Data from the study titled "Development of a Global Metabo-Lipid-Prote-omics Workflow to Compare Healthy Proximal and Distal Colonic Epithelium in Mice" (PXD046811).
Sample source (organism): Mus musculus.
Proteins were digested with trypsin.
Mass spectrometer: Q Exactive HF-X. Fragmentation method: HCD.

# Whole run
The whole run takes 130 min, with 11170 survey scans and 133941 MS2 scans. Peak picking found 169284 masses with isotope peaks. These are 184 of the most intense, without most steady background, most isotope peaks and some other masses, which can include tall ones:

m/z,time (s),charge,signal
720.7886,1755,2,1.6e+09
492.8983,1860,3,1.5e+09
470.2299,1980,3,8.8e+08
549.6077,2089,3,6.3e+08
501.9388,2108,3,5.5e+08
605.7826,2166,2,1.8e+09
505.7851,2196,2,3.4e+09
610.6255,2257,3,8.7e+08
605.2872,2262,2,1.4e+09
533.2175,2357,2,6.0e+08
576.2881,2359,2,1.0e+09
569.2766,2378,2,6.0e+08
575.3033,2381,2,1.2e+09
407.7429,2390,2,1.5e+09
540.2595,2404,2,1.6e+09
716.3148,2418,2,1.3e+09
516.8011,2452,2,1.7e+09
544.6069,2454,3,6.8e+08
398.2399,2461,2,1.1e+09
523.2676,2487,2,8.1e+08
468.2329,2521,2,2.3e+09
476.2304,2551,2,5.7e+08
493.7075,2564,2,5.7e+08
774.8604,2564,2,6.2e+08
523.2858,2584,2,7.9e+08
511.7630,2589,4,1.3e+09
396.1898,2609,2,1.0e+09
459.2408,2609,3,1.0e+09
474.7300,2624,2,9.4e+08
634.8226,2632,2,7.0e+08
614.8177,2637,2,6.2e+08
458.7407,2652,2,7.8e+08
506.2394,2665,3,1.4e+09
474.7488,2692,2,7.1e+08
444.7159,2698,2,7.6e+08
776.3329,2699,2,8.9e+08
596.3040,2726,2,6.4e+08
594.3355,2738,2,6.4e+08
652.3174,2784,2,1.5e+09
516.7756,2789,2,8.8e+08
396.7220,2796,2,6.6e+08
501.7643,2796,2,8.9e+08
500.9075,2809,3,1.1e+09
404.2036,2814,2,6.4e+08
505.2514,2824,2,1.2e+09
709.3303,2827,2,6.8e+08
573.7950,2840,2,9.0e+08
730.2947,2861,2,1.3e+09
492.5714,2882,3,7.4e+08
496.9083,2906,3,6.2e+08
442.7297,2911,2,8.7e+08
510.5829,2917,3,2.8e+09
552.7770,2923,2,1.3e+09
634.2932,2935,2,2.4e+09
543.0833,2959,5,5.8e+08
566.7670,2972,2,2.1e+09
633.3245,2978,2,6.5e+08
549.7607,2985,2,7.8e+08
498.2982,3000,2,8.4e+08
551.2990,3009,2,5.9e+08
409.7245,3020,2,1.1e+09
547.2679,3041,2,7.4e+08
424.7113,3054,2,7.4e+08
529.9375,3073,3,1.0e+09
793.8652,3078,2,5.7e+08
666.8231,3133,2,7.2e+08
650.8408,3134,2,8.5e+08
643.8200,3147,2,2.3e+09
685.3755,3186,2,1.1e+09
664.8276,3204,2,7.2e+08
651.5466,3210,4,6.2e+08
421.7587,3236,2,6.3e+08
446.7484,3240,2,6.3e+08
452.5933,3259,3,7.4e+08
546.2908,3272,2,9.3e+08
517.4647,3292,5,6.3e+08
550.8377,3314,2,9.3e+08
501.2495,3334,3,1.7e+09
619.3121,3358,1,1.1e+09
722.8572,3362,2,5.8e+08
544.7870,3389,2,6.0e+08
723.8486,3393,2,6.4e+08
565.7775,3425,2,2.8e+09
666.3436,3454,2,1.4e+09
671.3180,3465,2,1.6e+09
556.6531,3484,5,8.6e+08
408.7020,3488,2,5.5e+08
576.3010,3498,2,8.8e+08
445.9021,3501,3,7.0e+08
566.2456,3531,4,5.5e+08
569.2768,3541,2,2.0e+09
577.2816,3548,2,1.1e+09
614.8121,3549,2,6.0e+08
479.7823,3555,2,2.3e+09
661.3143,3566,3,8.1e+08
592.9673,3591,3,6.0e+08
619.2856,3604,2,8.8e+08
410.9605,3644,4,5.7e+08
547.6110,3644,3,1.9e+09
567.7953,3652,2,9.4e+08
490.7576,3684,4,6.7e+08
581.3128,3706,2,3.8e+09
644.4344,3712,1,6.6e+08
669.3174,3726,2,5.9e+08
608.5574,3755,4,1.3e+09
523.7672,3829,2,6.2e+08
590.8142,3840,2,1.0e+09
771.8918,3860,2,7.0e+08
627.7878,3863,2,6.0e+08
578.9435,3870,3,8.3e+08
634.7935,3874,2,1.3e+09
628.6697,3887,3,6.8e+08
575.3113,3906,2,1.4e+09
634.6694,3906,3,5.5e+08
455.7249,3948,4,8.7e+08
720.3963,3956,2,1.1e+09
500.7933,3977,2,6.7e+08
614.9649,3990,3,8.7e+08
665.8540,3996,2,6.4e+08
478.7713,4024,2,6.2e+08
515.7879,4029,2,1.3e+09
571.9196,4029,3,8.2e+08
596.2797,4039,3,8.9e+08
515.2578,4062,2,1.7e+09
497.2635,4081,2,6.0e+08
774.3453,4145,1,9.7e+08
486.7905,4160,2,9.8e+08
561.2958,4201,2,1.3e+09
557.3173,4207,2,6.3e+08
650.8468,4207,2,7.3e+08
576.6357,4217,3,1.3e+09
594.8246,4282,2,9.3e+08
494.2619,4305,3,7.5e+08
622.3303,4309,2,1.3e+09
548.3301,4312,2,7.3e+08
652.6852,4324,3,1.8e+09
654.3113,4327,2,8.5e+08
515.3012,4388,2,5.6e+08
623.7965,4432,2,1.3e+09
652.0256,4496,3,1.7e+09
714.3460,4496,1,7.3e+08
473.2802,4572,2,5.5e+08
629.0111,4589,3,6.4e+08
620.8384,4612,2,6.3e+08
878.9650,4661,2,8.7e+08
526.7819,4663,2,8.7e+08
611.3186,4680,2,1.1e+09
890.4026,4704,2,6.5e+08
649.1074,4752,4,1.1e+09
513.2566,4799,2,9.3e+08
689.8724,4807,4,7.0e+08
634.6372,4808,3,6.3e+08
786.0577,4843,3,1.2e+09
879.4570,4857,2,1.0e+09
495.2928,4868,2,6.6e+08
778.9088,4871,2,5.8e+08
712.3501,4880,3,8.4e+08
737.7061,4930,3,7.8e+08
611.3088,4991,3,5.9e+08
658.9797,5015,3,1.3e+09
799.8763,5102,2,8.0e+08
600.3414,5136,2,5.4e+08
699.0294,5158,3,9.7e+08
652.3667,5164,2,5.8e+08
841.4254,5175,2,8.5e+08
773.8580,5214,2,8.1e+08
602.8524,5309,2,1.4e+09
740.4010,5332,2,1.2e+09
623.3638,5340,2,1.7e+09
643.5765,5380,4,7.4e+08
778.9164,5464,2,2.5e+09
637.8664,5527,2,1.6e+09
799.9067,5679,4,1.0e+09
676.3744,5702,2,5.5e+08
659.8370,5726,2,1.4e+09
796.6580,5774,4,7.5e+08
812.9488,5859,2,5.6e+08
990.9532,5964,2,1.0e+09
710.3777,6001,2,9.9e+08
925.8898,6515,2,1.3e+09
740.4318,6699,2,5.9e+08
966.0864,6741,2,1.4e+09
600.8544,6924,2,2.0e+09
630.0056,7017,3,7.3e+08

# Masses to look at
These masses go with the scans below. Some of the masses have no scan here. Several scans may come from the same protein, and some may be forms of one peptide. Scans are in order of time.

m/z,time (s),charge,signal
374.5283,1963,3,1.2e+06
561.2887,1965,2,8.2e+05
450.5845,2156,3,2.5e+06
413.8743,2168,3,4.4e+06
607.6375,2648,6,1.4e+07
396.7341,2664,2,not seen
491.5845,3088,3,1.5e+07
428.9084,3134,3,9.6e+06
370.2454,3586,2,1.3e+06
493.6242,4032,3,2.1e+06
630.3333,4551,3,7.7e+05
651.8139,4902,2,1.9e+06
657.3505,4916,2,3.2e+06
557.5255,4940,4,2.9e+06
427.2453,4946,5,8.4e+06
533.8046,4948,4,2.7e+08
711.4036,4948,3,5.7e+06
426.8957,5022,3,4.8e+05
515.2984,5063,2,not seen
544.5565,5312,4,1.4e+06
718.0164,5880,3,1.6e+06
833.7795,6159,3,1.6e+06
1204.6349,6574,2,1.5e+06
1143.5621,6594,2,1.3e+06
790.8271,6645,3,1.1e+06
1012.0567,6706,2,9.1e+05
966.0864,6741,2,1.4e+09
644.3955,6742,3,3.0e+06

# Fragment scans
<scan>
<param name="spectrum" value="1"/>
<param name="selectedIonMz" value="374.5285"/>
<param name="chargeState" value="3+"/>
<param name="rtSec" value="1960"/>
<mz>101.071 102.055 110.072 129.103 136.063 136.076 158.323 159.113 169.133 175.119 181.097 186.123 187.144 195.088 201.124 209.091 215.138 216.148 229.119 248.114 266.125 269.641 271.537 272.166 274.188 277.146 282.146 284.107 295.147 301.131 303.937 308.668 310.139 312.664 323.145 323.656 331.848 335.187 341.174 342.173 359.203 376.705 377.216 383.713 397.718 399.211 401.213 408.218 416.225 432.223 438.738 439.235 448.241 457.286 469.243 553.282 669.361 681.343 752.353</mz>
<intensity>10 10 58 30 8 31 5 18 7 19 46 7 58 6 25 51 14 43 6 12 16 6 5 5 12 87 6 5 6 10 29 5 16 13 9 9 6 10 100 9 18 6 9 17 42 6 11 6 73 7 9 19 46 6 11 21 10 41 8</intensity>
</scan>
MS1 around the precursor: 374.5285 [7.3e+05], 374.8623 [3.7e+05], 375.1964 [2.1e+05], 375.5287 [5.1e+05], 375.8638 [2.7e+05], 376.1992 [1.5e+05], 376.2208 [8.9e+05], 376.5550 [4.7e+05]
Match: EPTLGAHGPSR
ID confidence: almost certain
From: Ribonucleoprotein PTB-binding 1 (Raver1, Q9CW46)
Annotation: 175.119: y1 +R, 359.203: y3 +PS, 416.225: y4 +G, 553.282: y5 +H, 277.146: y5²⁺, 312.664: y6²⁺ +A, 681.343: y7 +G, 341.174: y7²⁺, 397.718: y8²⁺ +L, 448.241: y9²⁺ +T, 342.173: y3-NH3, 439.235: y9-H2O²⁺, 209.091: b2-H2O, 310.139: b3-H2O, 102.055: a1, 187.144: TL-CO internal, 195.088: HG internal, 215.138: TL internal, 266.125: GAH internal, 323.145: GAHG internal, 110.072: immonium H

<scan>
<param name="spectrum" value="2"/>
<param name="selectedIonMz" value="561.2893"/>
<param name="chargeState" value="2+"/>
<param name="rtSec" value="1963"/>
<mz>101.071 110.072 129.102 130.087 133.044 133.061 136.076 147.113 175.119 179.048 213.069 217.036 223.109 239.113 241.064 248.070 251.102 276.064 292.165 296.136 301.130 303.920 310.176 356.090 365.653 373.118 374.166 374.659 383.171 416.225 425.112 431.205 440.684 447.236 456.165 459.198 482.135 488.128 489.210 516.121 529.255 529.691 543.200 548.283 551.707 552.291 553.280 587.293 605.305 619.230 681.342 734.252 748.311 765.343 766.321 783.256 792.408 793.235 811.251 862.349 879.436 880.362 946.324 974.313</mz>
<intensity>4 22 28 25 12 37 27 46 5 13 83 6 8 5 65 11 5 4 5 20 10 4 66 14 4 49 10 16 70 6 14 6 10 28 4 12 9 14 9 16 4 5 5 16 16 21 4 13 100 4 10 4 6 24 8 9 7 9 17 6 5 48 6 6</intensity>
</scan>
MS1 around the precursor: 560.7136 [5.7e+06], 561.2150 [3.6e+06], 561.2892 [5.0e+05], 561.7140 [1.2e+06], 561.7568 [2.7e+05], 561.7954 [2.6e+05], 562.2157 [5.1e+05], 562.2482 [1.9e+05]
The same neutral mass as scan 1, at another charge and at about the same time. Recurring here: that scan's y1, y4, y5 and y7.
Match: EPTLGAHGPSR
ID confidence: highly likely
From: Ribonucleoprotein PTB-binding 1 (Raver1, Q9CW46)
Annotation: 175.119: y1 +R, 416.225: y4 +GPS, 553.280: y5 +H, 681.342: y7 +GA, 552.291: precursor-H2O²⁺, 110.072: immonium H

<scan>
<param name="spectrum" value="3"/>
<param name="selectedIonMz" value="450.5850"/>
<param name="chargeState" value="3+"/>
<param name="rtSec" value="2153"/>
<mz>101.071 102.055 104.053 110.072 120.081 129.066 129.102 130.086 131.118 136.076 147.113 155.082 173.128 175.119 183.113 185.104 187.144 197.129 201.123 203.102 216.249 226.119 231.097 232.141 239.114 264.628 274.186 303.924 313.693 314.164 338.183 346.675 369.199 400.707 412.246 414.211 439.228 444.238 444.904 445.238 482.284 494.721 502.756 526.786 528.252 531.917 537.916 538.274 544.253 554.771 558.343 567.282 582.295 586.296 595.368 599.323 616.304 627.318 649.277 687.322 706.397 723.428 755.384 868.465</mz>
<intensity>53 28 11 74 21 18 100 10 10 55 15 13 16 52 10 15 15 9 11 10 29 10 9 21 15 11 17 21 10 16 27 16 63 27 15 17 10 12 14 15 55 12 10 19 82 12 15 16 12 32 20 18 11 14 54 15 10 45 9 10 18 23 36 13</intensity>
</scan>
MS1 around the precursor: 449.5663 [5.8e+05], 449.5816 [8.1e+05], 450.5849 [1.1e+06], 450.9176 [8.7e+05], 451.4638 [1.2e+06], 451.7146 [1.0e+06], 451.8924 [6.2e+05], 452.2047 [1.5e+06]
Match: RQENVQLLHGR
ID confidence: almost certain
From: Keratinocyte-associated protein 3 (Krtcap3, Q8K177) (or a close relative)
Annotation: 175.119: y1 +R, 232.141: y2 +G, 369.199: y3 +H, 185.104: y3²⁺, 482.284: y4 +L, 595.368: y5 +L, 723.428: y6 +Q, 414.211: b3 +RQE, 528.252: b4 +N, 264.628: b4²⁺, 627.318: b5 +V, 314.164: b5²⁺, 755.384: b6 +Q, 868.465: b7 +L, 706.397: y6-NH3, 599.323: a5, 101.071: immonium Q, 102.055: immonium E, 110.072: immonium H

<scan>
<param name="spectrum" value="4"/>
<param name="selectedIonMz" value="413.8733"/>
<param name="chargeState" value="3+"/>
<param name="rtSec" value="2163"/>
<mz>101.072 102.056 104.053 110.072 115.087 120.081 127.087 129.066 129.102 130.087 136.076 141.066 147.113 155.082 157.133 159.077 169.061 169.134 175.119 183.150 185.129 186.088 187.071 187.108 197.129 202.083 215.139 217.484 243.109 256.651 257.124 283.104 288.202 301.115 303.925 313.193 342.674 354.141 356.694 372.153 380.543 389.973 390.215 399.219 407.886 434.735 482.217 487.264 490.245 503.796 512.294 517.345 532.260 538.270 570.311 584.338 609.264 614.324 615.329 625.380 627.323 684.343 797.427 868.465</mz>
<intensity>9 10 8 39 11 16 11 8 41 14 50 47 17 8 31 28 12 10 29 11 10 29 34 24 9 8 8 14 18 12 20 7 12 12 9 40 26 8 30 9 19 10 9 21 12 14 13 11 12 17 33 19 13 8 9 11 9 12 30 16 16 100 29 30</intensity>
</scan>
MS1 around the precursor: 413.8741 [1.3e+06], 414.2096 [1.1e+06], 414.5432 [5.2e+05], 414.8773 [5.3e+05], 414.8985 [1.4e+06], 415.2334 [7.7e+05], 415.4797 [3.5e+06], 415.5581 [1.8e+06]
Match: ADGQALGDSHLR
ID confidence: almost certain
From: Ribonucleoprotein PTB-binding 1 (Raver1, Q9CW46)
Annotation: 175.119: y1 +R, 288.202: y2 +L, 512.294: y4 +SH, 256.651: y4²⁺, 627.323: y5 +D, 684.343: y6 +G, 342.674: y6²⁺, 797.427: y7 +L, 399.219: y7²⁺, 868.465: y8 +A, 434.735: y8²⁺, 187.071: b2 +AD, 372.153: b4 +GQ, 390.215: y7-H2O²⁺, 169.061: b2-H2O, 354.141: b4-H2O, 159.077: a2, 257.124: GQA internal, 301.115: DGQ internal, 101.072: immonium Q, 110.072: immonium H

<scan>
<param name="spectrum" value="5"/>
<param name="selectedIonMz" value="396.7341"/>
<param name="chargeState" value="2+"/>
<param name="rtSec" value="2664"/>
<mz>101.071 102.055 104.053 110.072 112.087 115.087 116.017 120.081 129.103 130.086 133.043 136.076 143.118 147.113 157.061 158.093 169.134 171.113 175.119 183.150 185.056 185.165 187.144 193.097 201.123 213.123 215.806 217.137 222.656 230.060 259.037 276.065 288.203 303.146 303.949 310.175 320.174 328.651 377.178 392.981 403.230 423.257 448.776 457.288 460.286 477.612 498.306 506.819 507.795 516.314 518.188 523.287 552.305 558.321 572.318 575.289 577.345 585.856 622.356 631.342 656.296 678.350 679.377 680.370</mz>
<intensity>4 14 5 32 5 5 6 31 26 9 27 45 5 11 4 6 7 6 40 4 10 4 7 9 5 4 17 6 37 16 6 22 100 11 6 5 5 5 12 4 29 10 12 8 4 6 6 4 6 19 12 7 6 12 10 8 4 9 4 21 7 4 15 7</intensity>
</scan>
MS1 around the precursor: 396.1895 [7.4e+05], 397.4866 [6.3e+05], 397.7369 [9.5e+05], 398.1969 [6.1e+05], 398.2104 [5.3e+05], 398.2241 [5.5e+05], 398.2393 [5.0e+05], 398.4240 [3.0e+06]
Match: LGVAAAYK
ID confidence: more likely than not
From: Cytochrome c oxidase subunit 6C (Cox6c, Q9CPQ1), if the peptide is right
Annotation: 147.113: y1 +K, 310.175: y2 +Y, 523.287: y5 +AAA, 622.356: y6 +V, 679.377: y7 +G, 171.113: b2 +LG, 129.103: y1-H2O, 130.086: y1-NH3, 143.118: a2, 136.076: immonium Y

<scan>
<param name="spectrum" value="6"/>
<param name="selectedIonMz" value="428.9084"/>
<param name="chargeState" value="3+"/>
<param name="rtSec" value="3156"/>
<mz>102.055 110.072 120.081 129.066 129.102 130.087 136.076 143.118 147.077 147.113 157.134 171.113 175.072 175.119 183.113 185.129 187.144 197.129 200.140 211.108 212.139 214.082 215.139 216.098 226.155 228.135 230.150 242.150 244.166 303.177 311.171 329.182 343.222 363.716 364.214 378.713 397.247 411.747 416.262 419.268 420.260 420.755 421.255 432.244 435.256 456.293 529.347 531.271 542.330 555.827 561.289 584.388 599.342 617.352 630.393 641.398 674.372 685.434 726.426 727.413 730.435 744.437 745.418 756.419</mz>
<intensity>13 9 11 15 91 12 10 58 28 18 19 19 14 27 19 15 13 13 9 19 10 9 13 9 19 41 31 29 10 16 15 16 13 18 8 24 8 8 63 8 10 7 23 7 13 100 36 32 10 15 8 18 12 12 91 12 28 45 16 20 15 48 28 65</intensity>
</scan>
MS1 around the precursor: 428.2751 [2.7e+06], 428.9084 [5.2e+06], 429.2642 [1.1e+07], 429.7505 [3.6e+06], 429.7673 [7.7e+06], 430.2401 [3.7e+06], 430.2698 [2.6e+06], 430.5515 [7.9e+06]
Match: SSGALLPKPQMR
ID confidence: almost certain
From: Cytochrome c oxidase subunit 6C (Cox6c, Q9CPQ1)
Annotation: 175.119: y1 +R, 531.271: y4 +PQM, 756.419: y6 +PK, 378.713: y6²⁺, 435.256: y7²⁺ +L, 555.827: y10²⁺ +GAL, 599.342: y11²⁺ +S, 175.072: b2 +SS, 214.082: b3-H2O, 147.077: a2
Another precursor seems to contribute: LNTLLQR [z=2] - 228.135: b2, 303.177: y2, 329.182: b3, 416.262: y3, 529.347: y4, 630.393: y5, 744.437: y6

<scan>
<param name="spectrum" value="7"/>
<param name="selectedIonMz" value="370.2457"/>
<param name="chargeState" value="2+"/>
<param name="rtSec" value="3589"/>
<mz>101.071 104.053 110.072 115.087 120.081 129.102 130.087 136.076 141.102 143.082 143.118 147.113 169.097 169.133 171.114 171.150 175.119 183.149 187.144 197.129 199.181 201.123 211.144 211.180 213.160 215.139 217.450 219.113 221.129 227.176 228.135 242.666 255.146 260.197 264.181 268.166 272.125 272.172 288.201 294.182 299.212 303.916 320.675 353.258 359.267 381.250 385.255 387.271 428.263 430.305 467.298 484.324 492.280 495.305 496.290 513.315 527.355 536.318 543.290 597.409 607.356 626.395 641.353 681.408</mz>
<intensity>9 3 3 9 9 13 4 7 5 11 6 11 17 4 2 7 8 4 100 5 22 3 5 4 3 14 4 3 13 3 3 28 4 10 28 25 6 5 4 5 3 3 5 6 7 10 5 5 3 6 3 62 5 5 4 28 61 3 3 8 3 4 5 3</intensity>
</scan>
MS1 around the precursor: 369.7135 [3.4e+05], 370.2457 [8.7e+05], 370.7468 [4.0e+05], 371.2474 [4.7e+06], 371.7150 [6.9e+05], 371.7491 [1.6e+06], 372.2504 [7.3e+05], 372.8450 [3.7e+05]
Match: AALPVIR
ID confidence: almost certain
From: Synergin gamma (Synrg, Q5SV85)
Annotation: 175.119: y1 +R, 288.201: y2 +I, 387.271: y3 +V, 484.324: y4 +P, 242.666: y4²⁺, 597.409: y5 +L, 299.212: y5²⁺, 143.082: b2 +AA, 467.298: y4-NH3, 115.087: a2, 381.250: ALPV internal

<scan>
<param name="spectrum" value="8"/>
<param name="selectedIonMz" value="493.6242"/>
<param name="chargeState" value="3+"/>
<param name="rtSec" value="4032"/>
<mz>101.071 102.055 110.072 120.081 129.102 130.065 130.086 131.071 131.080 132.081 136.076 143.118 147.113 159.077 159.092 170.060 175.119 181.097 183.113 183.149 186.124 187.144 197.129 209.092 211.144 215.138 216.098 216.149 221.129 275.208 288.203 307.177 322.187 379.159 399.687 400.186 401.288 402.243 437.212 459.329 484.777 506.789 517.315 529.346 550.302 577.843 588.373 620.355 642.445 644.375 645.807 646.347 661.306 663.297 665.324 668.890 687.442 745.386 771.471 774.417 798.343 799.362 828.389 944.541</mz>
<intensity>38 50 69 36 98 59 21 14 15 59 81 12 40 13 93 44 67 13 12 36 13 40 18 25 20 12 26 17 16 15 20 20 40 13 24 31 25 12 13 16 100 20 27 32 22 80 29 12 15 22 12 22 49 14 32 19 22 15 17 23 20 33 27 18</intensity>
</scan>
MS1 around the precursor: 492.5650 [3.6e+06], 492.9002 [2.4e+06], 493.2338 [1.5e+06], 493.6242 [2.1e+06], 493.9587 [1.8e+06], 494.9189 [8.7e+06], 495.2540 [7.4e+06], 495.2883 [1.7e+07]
Match: QPVPLEQVEALKK
ID confidence: almost certain
From: Uveal autoantigen with coiled-coil domains and ankyrin repeats (Uaca, Q8CGB3)
Annotation: 147.113: y1 +K, 275.208: y2 +K, 459.329: y4 +AL, 588.373: y5 +E, 687.442: y6 +V, 944.541: y8 +EQ, 577.843: y10²⁺ +PL, 129.102: y1-H2O, 130.086: y1-NH3, 209.092: b2-NH3, 307.177: b3-H2O, 517.315: b5-H2O, 774.417: b7-H2O, 101.071: a1, 102.055: immonium E

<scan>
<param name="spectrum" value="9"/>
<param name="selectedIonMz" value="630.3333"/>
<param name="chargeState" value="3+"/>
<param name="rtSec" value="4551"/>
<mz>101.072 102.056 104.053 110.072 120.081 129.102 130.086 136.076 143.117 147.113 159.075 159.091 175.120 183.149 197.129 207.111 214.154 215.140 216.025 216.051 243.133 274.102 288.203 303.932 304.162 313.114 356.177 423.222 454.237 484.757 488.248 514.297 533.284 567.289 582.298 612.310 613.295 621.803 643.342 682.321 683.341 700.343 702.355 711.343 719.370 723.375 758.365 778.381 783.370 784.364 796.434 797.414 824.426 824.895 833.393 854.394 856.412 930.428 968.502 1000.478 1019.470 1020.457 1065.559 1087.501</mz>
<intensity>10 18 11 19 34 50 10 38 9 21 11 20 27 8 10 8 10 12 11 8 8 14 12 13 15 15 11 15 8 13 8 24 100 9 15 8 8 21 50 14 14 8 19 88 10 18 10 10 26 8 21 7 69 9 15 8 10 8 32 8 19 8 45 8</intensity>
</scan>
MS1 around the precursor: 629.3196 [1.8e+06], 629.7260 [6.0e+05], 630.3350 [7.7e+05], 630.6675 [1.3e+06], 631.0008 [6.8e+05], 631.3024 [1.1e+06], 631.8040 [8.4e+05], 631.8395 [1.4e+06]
Match: RAPEQELPPLDPEEIR
ID confidence: almost certain
From: Ribonucleoprotein PTB-binding 1 (Raver1, Q9CW46)
Annotation: 175.120: y1 +R, 288.203: y2 +I, 643.342: y5 +PEE, 758.365: y6 +D, 968.502: y8 +PL, 484.757: y8²⁺, 1065.559: y9 +P, 533.284: y9²⁺, 454.237: b4, 582.298: b5 +Q, 711.343: b6 +E, 356.177: b6²⁺, 824.426: b7 +L, 796.434: a7, 423.222: PPLD internal, 101.072: immonium Q, 102.056: immonium E

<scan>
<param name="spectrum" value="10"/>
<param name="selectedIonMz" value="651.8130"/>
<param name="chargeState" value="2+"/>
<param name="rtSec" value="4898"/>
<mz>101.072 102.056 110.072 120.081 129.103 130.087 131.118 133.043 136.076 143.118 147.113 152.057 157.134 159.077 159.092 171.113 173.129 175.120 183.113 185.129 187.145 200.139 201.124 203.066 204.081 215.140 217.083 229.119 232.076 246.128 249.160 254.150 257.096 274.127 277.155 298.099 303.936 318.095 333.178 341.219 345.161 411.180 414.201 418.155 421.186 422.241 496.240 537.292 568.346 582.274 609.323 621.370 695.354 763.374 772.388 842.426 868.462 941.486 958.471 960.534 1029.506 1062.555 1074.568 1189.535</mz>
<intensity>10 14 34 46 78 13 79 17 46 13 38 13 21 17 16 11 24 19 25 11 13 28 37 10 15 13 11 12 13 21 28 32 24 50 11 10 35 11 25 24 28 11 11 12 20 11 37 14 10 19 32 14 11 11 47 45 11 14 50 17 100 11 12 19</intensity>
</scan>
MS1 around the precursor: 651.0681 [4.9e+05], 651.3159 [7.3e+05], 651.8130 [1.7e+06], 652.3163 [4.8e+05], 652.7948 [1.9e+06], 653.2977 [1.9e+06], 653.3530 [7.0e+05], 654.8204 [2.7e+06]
Match: LC[Carbamidomethyl]AWYLYGEK
ID confidence: almost certain
From: Malonyl-CoA decarboxylase, mitochondrial (Mlycd, Q99J39)
Annotation: 147.113: y1 +K, 333.178: y3 +GE, 496.240: y4 +Y, 609.323: y5 +L, 772.388: y6 +Y, 958.471: y7 +W, 1029.506: y8 +A, 1189.535: y9 +C[Carbamidomethyl], 274.127: b2 +LC[Carbamidomethyl], 345.161: b3 +A, 129.103: y1-H2O, 130.087: y1-NH3, 246.128: a2, 418.155: C[Carbamidomethyl]AW internal, 421.186: AWY internal, 102.056: immonium E, 133.043: immonium C(cam), 136.076: immonium Y, 159.092: immonium W

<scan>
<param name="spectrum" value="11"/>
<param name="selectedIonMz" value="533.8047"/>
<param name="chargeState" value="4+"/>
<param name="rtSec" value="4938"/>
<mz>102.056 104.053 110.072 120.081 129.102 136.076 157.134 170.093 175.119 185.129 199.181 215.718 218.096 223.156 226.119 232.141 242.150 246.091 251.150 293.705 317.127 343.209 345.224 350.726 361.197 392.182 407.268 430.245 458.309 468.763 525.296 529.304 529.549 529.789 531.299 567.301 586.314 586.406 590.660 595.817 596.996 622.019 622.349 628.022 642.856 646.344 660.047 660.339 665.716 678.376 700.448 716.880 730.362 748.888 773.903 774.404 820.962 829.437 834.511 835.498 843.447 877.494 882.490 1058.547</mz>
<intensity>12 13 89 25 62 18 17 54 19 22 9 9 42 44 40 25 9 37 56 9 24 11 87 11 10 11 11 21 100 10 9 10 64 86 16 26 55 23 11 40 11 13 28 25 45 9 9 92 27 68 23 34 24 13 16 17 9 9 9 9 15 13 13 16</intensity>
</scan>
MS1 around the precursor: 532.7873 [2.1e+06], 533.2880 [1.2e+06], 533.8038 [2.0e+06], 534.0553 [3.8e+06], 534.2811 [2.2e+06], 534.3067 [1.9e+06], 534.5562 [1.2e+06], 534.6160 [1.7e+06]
Match: HLQLAIRNDEELNKLLGR
ID confidence: almost certain
From: Histone H2A type 1-B (H2ac4, C0HKE1) (or a close relative)
Annotation: 175.119: y1 +R, 232.141: y2 +G, 345.224: y3 +L, 458.309: y4 +L, 586.406: y5 +K, 293.705: y5²⁺, 700.448: y6 +N, 350.726: y6²⁺, 407.268: y7²⁺ +L, 820.962: y14²⁺, 877.494: y15²⁺ +L, 628.022: y16³⁺ +Q, 665.716: y17³⁺ +L, 251.150: b2 +HL, 531.299: b9²⁺, 595.817: b10²⁺ +E, 660.339: b11²⁺ +E, 716.880: b12²⁺ +L, 773.903: b13²⁺ +N, 361.197: b3-H2O, 829.437: b14-NH3²⁺, 223.156: a2, 529.304: precursor-H2O⁴⁺, 529.549: precursor-NH3⁴⁺, 157.134: LA-CO internal, 185.129: LA internal, 242.150: LQ internal, 102.056: immonium E, 110.072: immonium H, 774.404: b13²⁺ 13C
Another precursor seems to contribute: NMALLSQLYHSPAR [z=3] - 246.091: b2, 317.127: b3, 343.209: y3, 567.301: y5, 730.362: y6, 843.447: y7

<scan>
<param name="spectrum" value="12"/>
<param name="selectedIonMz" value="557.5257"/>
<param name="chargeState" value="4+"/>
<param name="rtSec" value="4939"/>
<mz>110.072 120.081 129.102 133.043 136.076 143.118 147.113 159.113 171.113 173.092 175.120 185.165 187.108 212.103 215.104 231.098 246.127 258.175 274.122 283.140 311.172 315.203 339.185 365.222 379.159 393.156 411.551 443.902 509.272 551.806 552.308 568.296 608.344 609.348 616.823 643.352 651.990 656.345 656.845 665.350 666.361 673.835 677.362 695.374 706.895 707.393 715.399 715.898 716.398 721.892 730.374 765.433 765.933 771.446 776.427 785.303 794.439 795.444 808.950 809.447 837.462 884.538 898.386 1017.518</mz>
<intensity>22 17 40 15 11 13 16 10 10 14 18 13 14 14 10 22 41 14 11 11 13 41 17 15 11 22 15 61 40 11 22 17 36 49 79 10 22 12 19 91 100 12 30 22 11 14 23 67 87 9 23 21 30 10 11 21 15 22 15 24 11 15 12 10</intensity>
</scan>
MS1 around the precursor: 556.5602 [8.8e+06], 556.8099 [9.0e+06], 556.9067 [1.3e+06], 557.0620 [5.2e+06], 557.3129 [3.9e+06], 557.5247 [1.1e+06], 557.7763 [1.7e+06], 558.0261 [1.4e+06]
Match: C[Carbamidomethyl]LC[Carbamidomethyl]VDHLPPGFSDVDALRR
ID confidence: almost certain
From: Ribonucleoprotein PTB-binding 1 (Raver1, Q9CW46)
Annotation: 175.120: y1 +R, 258.175: y4²⁺ +ALR, 365.222: y6²⁺ +VD, 311.172: y8³⁺ +SD, 568.296: y10²⁺ +GF, 616.823: y11²⁺ +P, 411.551: y11³⁺, 665.350: y12²⁺ +P, 443.902: y12³⁺, 721.892: y13²⁺ +L, 651.990: y17³⁺, 274.122: b2 +C[Carbamidomethyl]L, 785.303: b6, 393.156: b6²⁺, 898.386: b7 +L, 656.345: y12-H2O²⁺, 133.043: a1, 246.127: a2, 110.072: immonium H, 120.081: immonium F
Another precursor seems to contribute: VPTPNVSVVDLTC[Carbamidomethyl]RLEKPAK [z=4] - 147.113: y1, 315.203: y3, 509.272: b5, 608.344: b6, 695.374: b7, 794.439: b8

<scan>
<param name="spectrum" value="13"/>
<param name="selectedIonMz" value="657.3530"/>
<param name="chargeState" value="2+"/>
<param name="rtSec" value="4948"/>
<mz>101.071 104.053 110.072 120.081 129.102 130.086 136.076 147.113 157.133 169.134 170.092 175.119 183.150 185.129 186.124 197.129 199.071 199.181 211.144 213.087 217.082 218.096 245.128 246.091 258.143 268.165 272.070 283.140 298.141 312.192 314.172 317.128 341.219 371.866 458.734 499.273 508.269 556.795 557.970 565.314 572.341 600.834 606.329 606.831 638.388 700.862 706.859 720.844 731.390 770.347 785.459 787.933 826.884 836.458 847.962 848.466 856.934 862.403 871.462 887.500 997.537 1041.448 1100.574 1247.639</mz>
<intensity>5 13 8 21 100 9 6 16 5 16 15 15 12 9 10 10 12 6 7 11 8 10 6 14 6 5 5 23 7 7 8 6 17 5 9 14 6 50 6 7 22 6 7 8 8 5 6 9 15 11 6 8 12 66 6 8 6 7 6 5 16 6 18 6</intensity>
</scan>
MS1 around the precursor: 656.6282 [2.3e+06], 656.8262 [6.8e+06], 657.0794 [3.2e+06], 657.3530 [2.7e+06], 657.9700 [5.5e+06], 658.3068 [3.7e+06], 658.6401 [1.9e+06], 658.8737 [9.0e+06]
Match: unidentified

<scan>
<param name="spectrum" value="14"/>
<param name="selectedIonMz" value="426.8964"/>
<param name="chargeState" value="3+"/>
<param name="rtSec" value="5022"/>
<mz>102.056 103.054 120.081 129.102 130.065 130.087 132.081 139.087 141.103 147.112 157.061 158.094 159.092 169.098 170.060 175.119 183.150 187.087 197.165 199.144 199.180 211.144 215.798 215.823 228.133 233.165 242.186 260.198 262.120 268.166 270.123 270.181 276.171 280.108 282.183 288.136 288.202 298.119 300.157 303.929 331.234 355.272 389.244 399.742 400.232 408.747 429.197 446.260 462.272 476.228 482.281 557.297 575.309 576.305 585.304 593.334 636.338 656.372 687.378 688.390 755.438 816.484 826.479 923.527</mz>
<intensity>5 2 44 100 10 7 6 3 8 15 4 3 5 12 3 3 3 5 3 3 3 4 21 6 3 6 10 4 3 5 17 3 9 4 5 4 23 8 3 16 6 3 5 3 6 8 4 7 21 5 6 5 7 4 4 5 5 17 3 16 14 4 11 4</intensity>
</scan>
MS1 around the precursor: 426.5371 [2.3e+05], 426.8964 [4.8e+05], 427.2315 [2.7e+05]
Match: EWFKIEDAIK
ID confidence: almost certain
From: Small ribosomal subunit protein eS10 (Gm49804, A0A3B2W864) (or a close relative)
Annotation: 147.112: y1 +K, 260.198: y2 +I, 331.234: y3 +A, 446.260: y4 +D, 575.309: y5 +E, 688.390: y6 +I, 816.484: y7 +K, 408.747: y7²⁺, 482.281: y8²⁺ +F, 129.102: y1-H2O, 130.087: y1-NH3, 242.186: y2-H2O, 557.297: y5-H2O, 399.742: y7-H2O²⁺, 400.232: y7-NH3²⁺, 298.119: b2-H2O, 102.056: a1, 288.136: a2, 300.157: DAI internal, 429.197: IEDA internal, 120.081: immonium F, 159.092: immonium W

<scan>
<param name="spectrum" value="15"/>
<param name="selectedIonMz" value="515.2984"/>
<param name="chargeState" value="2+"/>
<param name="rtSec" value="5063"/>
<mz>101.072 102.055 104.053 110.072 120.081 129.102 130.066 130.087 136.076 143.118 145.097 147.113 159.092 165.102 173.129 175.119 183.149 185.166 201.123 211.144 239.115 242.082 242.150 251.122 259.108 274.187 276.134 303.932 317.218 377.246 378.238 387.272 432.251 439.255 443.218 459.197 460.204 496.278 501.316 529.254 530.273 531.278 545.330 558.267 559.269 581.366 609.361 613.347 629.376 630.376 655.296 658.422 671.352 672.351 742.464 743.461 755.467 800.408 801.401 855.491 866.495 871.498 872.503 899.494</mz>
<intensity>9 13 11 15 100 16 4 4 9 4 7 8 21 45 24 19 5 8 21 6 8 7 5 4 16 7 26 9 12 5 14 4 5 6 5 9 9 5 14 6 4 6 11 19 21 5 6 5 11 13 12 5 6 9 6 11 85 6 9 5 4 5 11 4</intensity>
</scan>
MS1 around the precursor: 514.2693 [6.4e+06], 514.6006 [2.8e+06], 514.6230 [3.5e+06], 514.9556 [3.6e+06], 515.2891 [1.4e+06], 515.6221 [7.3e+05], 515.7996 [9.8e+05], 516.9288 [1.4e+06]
Match: no reliable match
Seems to contain ions of: HTGYVIELQNIVR [z=3] - 175.119: y1, 239.115: b2, 274.187: y2, 387.272: y3, 459.197: b4, 501.316: y4, 558.267: b5, 629.376: y5, 671.352: b6, 871.498: y7

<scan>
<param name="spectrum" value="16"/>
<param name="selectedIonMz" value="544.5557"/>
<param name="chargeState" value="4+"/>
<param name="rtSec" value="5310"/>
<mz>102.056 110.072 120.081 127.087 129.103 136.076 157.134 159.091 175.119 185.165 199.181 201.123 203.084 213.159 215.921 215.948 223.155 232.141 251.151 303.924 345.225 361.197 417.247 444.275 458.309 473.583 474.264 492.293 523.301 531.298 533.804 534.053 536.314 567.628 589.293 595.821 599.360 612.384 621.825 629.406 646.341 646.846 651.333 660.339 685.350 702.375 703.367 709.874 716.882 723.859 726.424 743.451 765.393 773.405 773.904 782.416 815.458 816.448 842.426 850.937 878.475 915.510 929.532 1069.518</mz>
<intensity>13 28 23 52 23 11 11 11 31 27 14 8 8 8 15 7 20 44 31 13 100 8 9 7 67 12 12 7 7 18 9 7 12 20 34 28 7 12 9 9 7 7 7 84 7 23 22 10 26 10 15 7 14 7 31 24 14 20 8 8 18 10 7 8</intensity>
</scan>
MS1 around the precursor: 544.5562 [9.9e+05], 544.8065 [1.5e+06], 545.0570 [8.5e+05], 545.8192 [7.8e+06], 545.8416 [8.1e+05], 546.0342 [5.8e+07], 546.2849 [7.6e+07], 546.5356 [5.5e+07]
Compared with scan 11, this peptide measures about 43.00 Da heavier. Shared peaks include that scan's b10²⁺, b11²⁺, b12²⁺, b13²⁺, y1, y2, y3 and y4. Moved by the same mass: that scan's y5 to 629.406, y6 to 743.451.
Match: HLQLAIRNDEELNK[Carbamyl]LLGR
ID confidence: highly likely
From: Histone H2A type 1-B (H2ac4, C0HKE1) (or a close relative)
Annotation: 175.119: y1 +R, 232.141: y2 +G, 345.225: y3 +L, 458.309: y4 +L, 629.406: y5 +K[Carbamyl], 743.451: y6 +N, 251.151: b2 +HL, 492.293: b4 +QL, 531.298: b9²⁺, 595.821: b10²⁺ +E, 660.339: b11²⁺ +E, 716.882: b12²⁺ +L, 773.904: b13²⁺ +N, 612.384: y5-NH3, 726.424: y6-NH3, 361.197: b3-H2O, 929.532: b8-NH3, 651.333: b11-H2O²⁺, 765.393: b13-NH3²⁺, 850.937: b14-NH3²⁺, 223.155: a2, 102.056: immonium E, 110.072: immonium H

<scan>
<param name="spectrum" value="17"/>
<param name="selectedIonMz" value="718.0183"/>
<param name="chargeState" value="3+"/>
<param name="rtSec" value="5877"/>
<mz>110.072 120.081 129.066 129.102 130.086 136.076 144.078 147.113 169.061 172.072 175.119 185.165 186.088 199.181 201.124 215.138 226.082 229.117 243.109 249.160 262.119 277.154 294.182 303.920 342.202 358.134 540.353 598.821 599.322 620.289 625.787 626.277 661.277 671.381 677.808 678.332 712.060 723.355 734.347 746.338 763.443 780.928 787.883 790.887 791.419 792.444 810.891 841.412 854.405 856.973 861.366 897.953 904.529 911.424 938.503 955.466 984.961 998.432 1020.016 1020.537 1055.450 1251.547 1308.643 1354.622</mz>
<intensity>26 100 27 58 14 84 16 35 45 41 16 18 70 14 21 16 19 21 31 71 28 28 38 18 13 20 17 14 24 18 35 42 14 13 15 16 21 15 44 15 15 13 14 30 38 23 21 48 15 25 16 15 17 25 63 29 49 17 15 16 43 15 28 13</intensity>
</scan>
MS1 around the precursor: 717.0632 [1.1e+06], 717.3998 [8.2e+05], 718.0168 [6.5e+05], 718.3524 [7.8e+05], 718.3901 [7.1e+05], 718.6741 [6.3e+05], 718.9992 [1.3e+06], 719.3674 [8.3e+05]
Match: NGADLTLLDALGHDSSYYAR
ID confidence: almost certain
From: Uveal autoantigen with coiled-coil domains and ankyrin repeats (Uaca, Q8CGB3)
Annotation: 175.119: y1 +R, 746.338: y6, 861.366: y7 +D, 998.432: y8 +H, 1055.450: y9 +G, 620.289: y11²⁺ +AL, 1354.622: y12 +D, 677.808: y12²⁺, 734.347: y13²⁺ +L, 841.412: y15²⁺ +TL, 897.953: y16²⁺ +L, 955.466: y17²⁺ +D, 172.072: b2 +NG, 243.109: b3 +A, 358.134: b4 +D, 790.887: b16²⁺, 226.082: b3-NH3, 144.078: a2, 342.202: LLD internal, 110.072: immonium H, 136.076: immonium Y

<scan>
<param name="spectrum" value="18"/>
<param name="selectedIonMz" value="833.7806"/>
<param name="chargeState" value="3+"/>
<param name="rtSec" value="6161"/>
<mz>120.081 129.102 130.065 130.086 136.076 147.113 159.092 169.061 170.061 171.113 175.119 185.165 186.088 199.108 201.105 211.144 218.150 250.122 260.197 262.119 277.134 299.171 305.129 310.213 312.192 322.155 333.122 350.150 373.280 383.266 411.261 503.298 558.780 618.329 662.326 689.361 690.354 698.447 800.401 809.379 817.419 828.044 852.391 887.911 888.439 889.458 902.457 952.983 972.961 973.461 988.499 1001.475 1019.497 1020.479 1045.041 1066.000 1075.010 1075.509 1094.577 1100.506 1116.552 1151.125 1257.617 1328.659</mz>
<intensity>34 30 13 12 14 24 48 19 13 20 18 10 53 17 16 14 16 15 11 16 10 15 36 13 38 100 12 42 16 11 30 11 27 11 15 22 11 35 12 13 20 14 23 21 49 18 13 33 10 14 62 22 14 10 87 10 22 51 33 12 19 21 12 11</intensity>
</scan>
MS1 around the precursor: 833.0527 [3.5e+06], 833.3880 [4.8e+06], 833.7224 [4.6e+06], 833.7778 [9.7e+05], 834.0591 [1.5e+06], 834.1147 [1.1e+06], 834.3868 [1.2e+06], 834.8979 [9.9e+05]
Match: TPLVLATQMC[Carbamidomethyl]RPTIC[Carbamidomethyl]QLLIDR
ID confidence: highly likely
From: Uveal autoantigen with coiled-coil domains and ankyrin repeats (Uaca, Q8CGB3)
Annotation: 175.119: y1 +R, 902.457: y14²⁺, 952.983: y15²⁺ +T, 988.499: y16²⁺ +A, 1045.041: y17²⁺ +L, 1094.577: y18²⁺ +V, 1151.125: y19²⁺ +L, 199.108: b2 +TP, 312.192: b3 +L, 411.261: b4 +V, 171.113: a2, 383.266: a4, 310.213: PLV internal
Another precursor seems to contribute: GQLSDDEKFLFVDKNFMNSPMAQADWVAK [z=4] - 147.113: y1, 186.088: b2, 218.150: y2, 299.171: b3, 503.298: y4, 618.329: y5, 689.361: y6, 817.419: y7, 1019.497: y9, 1116.552: y10

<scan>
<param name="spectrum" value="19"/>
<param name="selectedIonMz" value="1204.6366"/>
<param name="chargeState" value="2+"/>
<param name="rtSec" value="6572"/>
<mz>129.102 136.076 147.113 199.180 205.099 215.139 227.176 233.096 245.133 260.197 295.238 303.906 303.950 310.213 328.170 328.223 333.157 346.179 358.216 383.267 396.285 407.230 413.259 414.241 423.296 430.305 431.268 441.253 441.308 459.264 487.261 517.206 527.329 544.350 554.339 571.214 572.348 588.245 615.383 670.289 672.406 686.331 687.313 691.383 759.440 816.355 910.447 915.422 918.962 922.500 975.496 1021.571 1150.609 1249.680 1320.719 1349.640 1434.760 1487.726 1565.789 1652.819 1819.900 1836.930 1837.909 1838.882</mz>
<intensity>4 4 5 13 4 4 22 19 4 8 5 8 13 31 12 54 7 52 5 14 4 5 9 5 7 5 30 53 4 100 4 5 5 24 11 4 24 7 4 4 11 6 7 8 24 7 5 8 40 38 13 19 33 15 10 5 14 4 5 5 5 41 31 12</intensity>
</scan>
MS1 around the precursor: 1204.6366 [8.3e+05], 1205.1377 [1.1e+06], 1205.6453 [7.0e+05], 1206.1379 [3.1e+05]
Match: IITMLPSSMNAVEVYSGANGILK
ID confidence: almost certain
From: 3-hydroxyisobutyrate dehydrogenase, mitochondrial (Hibadh, Q99L13)
Annotation: 147.113: y1 +K, 260.197: y2 +L, 430.305: y4 +GI, 544.350: y5 +N, 615.383: y6 +A, 672.406: y7 +G, 759.440: y8 +S, 922.500: y9 +Y, 1021.571: y10 +V, 1150.609: y11 +E, 1249.680: y12 +V, 1320.719: y13 +A, 1434.760: y14 +N, 1565.789: y15 +M, 1652.819: y16 +S, 1836.930: y18 +PS, 918.962: y18²⁺, 975.496: y19²⁺ +L, 227.176: b2 +II, 328.223: b3 +T, 459.264: b4 +M, 572.348: b5 +L, 129.102: y1-H2O, 1819.900: y18-NH3, 910.447: y18-NH3²⁺, 310.213: b3-H2O, 441.253: b4-H2O, 554.339: b5-H2O, 199.180: a2, 431.268: a4, 205.099: TM-CO internal, 215.139: IT internal, 233.096: TM internal, 245.133: ML internal, 328.170: ITM-H2O internal, 346.179: ITM internal, 517.206: PSSMN internal, 588.245: PSSMNA internal, 136.076: immonium Y

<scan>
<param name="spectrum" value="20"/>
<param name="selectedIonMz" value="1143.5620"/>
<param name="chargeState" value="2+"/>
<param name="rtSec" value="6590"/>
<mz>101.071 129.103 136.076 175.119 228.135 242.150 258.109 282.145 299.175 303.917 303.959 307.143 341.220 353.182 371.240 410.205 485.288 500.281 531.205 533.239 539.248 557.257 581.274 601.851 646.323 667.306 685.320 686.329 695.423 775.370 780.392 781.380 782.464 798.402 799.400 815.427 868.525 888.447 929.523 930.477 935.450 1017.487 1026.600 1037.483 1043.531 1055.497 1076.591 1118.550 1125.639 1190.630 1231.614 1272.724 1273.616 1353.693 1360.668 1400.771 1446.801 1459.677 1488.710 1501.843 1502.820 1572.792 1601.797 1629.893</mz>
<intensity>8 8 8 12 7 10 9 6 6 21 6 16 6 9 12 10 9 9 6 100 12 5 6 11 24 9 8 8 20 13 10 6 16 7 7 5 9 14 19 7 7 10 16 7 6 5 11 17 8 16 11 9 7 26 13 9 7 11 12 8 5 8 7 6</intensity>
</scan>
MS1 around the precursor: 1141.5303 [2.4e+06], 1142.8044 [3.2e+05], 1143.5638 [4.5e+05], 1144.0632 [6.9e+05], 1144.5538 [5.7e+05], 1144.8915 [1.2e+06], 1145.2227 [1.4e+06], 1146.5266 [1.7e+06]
Match: EGLQEQLQELTELELPEC[Carbamidomethyl]K
ID confidence: almost certain
From: Keratinocyte-associated protein 3 (Krtcap3, Q8K177) (or a close relative)
Annotation: 307.143: y2 +C[Carbamidomethyl]K, 533.239: y4 +PE, 646.323: y5 +L, 775.370: y6 +E, 888.447: y7 +L, 1017.487: y8 +E, 1118.550: y9 +T, 1231.614: y10 +L, 1360.668: y11 +E, 1488.710: y12 +Q, 1601.797: y13 +L, 557.257: b5, 685.320: b6 +Q, 798.402: b7 +L, 1055.497: b9 +QE, 129.103: y1-H2O, 282.145: b3-H2O, 410.205: b4-H2O, 539.248: b5-H2O, 667.306: b6-H2O, 780.392: b7-H2O, 781.380: b7-NH3, 1037.483: b9-H2O, 242.150: LQ internal, 258.109: QE internal, 101.071: immonium Q
Another precursor seems to contribute: ALIGMTAGATGAFVGTPAEVALIR [z=2] - 175.119: y1, 868.525: y8, 1026.600: y10, 1272.724: y12, 1501.843: y15, 1629.893: y17

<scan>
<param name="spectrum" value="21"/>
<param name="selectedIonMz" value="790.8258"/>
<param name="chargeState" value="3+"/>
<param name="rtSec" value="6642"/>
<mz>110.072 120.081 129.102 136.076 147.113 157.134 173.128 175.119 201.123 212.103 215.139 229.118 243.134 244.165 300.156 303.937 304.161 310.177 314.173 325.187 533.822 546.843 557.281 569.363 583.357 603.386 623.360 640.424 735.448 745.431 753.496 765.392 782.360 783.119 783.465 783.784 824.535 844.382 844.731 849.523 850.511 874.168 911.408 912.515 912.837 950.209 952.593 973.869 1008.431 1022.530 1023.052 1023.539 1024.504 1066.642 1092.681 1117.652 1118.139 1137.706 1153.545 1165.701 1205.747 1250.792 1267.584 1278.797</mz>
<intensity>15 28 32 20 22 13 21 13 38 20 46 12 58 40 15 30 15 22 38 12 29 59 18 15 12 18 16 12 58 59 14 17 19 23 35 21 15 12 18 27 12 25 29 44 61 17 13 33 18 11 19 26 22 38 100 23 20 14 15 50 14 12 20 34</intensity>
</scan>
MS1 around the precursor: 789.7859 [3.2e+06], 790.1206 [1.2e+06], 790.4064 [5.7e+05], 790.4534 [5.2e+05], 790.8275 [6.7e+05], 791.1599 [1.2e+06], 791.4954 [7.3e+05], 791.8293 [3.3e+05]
Match: LLGRVTIAQGGVLPNIQAVLLPK
ID confidence: highly likely
From: Histone H2A type 1-B (H2ac4, C0HKE1) (or a close relative)
Annotation: 147.113: y1 +K, 244.165: y2 +P, 1092.681: y10, 546.843: y10²⁺, 1205.747: y11 +L, 603.386: y11²⁺, 640.424: b6, 753.496: b7 +I, 824.535: b8 +A, 952.593: b9 +Q, 1066.642: b11 +GG, 533.822: b11²⁺, 1165.701: b12 +V, 583.357: b12²⁺, 1278.797: b13 +L, 129.102: y1-H2O, 1137.706: a12, 1250.792: a13, 325.187: LPN internal

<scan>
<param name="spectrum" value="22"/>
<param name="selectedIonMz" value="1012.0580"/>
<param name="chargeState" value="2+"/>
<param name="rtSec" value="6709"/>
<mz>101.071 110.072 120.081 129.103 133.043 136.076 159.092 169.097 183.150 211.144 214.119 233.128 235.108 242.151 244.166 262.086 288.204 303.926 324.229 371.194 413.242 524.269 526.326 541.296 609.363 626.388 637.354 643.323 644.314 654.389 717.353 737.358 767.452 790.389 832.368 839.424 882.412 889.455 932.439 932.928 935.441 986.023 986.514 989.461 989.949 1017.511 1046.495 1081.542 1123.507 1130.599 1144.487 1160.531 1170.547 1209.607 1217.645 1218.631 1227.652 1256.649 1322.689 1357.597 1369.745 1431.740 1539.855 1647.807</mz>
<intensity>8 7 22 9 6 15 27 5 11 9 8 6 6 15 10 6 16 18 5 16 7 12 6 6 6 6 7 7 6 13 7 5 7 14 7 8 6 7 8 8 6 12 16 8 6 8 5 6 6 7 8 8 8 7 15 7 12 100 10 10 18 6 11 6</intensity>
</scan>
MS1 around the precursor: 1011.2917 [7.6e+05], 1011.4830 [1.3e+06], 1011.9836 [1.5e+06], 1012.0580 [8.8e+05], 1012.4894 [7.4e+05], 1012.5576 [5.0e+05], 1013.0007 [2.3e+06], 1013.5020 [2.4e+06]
Match: LQELGLLPLLTDEGSARPT
ID confidence: almost certain
From: Single-strand selective monofunctional uracil DNA glycosylase (Smug1, Q6P5C5)
Annotation: 717.353: y7, 832.368: y8 +D, 1046.495: y10 +LT, 1256.649: y12 +PL, 1369.745: y13 +L, 1539.855: y15 +GL, 242.151: b2 +LQ, 371.194: b3 +E, 541.296: b5 +LG, 654.389: b6 +L, 767.452: b7 +L, 524.269: b5-NH3, 637.354: b6-NH3, 626.388: a6, 324.229: LLP internal, 413.242: ELGL internal, 101.071: immonium Q

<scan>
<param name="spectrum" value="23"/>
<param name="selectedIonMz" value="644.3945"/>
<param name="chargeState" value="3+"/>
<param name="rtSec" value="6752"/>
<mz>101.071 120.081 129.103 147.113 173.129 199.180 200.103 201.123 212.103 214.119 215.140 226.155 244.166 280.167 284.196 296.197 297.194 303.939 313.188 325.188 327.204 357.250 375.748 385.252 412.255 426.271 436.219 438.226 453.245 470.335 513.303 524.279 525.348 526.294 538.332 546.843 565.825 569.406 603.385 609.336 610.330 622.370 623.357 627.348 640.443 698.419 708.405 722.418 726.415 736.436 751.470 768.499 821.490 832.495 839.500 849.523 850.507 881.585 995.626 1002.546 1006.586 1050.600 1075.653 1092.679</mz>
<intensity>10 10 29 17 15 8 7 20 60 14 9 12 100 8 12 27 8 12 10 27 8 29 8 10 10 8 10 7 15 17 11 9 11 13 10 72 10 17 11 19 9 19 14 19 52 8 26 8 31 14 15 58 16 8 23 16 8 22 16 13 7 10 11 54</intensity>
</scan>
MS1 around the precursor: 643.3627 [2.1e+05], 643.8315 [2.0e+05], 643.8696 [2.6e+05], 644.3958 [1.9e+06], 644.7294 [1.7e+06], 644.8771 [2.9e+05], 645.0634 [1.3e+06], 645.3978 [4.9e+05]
Compared with scan 21, this peptide measures about 439.29 Da lighter. Recurring here: scan 21's y1, y2, y10, y10²⁺ and y11²⁺. Shifted by that mass: scan 21's b6 to 201.123 (b2 here), b9 to 513.303 (b5 here), b11 to 627.348 (b7 here), b12 to 726.415 (b8 here), b13 to 839.500 (b9 here).
Match: VTIAQGGVLPNIQAVLLPK
ID confidence: almost certain
From: Histone H2A type 1-B (H2ac4, C0HKE1) (or a close relative)
Annotation: 147.113: y1 +K, 244.166: y2 +P, 357.250: y3 +L, 470.335: y4 +L, 569.406: y5 +V, 640.443: y6 +A, 768.499: y7 +Q, 881.585: y8 +I, 995.626: y9 +N, 1092.679: y10 +P, 546.843: y10²⁺, 603.385: y11²⁺ +L, 201.123: b2 +VT, 513.303: b5 +IAQ, 627.348: b7 +GG, 726.415: b8 +V, 839.500: b9 +L, 1050.600: b11 +PN, 129.103: y1-H2O, 226.155: y2-H2O, 751.470: y7-NH3, 1075.653: y10-NH3, 538.332: y10-NH3²⁺, 296.197: b3-H2O, 609.336: b7-H2O, 708.405: b8-H2O, 821.490: b9-H2O, 173.129: a2, 698.419: a8, 200.103: AQ internal, 212.103: PN internal, 214.119: GGV internal, 215.140: TI internal, 284.196: AVL internal, 313.188: IAQ internal, 325.188: LPN internal, 327.204: GGVL internal, 412.255: IQAV internal, 453.245: PNIQ internal, 101.071: immonium Q

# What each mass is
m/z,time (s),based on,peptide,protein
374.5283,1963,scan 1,EPTLGAHGPSR,Raver1
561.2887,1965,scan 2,EPTLGAHGPSR,Raver1
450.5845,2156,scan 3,RQENVQLLHGR,Krtcap3 (or a close relative)
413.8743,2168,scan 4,ADGQALGDSHLR,Raver1
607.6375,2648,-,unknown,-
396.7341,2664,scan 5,LGVAAAYK (uncertain),"Cox6c, if the peptide is right"
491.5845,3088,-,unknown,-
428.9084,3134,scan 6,SSGALLPKPQMR,Cox6c
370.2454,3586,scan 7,AALPVIR,Synrg
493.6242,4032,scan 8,QPVPLEQVEALKK,Uaca
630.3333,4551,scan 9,RAPEQELPPLDPEEIR,Raver1
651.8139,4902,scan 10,LC[Carbamidomethyl]AWYLYGEK,Mlycd
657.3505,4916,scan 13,unknown,-
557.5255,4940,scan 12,C[Carbamidomethyl]LC[Carbamidomethyl]VDHLPPGFSDVDALRR,Raver1
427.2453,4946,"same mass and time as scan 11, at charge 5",HLQLAIRNDEELNKLLGR,H2ac4 (or a close relative)
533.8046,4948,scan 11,HLQLAIRNDEELNKLLGR,H2ac4 (or a close relative)
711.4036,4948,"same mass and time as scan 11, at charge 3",HLQLAIRNDEELNKLLGR,H2ac4 (or a close relative)
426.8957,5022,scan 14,EWFKIEDAIK,Small ribosomal subunit protein eS10 (A0A3B2W864) (or a close relative)
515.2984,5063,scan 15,unknown,-
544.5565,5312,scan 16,HLQLAIRNDEELNK[Carbamyl]LLGR,H2ac4 (or a close relative)
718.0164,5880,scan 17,NGADLTLLDALGHDSSYYAR,Uaca
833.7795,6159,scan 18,TPLVLATQMC[Carbamidomethyl]RPTIC[Carbamidomethyl]QLLIDR,Uaca
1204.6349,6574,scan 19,IITMLPSSMNAVEVYSGANGILK,Hibadh
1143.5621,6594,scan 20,EGLQEQLQELTELELPEC[Carbamidomethyl]K,Krtcap3 (or a close relative)
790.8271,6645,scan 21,LLGRVTIAQGGVLPNIQAVLLPK,H2ac4 (or a close relative)
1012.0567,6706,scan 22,LQELGLLPLLTDEGSARPT,Smug1
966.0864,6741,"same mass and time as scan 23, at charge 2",VTIAQGGVLPNIQAVLLPK,H2ac4 (or a close relative)
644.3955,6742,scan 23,VTIAQGGVLPNIQAVLLPK,H2ac4 (or a close relative)

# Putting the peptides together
- Scans 1, 2, 4, 9 and 12: 4 peptides of Ribonucleoprotein PTB-binding 1 (Raver1, Q9CW46). These scans cover residues 30-45, 222-240, 282-293 and 612-622 of its 748 residues.
- Scans 3 and 20: 2 peptides of Keratinocyte-associated protein 3 (Krtcap3, Q8K177). These scans cover residues 200-229 of its 240 residues.
- Scans 8, 17 and 18: 3 peptides of Uveal autoantigen with coiled-coil domains and ankyrin repeats (Uaca, Q8CGB3). These scans cover residues 171-191, 224-243 and 1112-1124 of its 1411 residues.
- Scans 11, 16, 21 and 23: 3 peptides of Histone H2A type 1-B (H2ac4, C0HKE1). These scans cover residues 83-119 of its 130 residues. Each could also come from a close relative.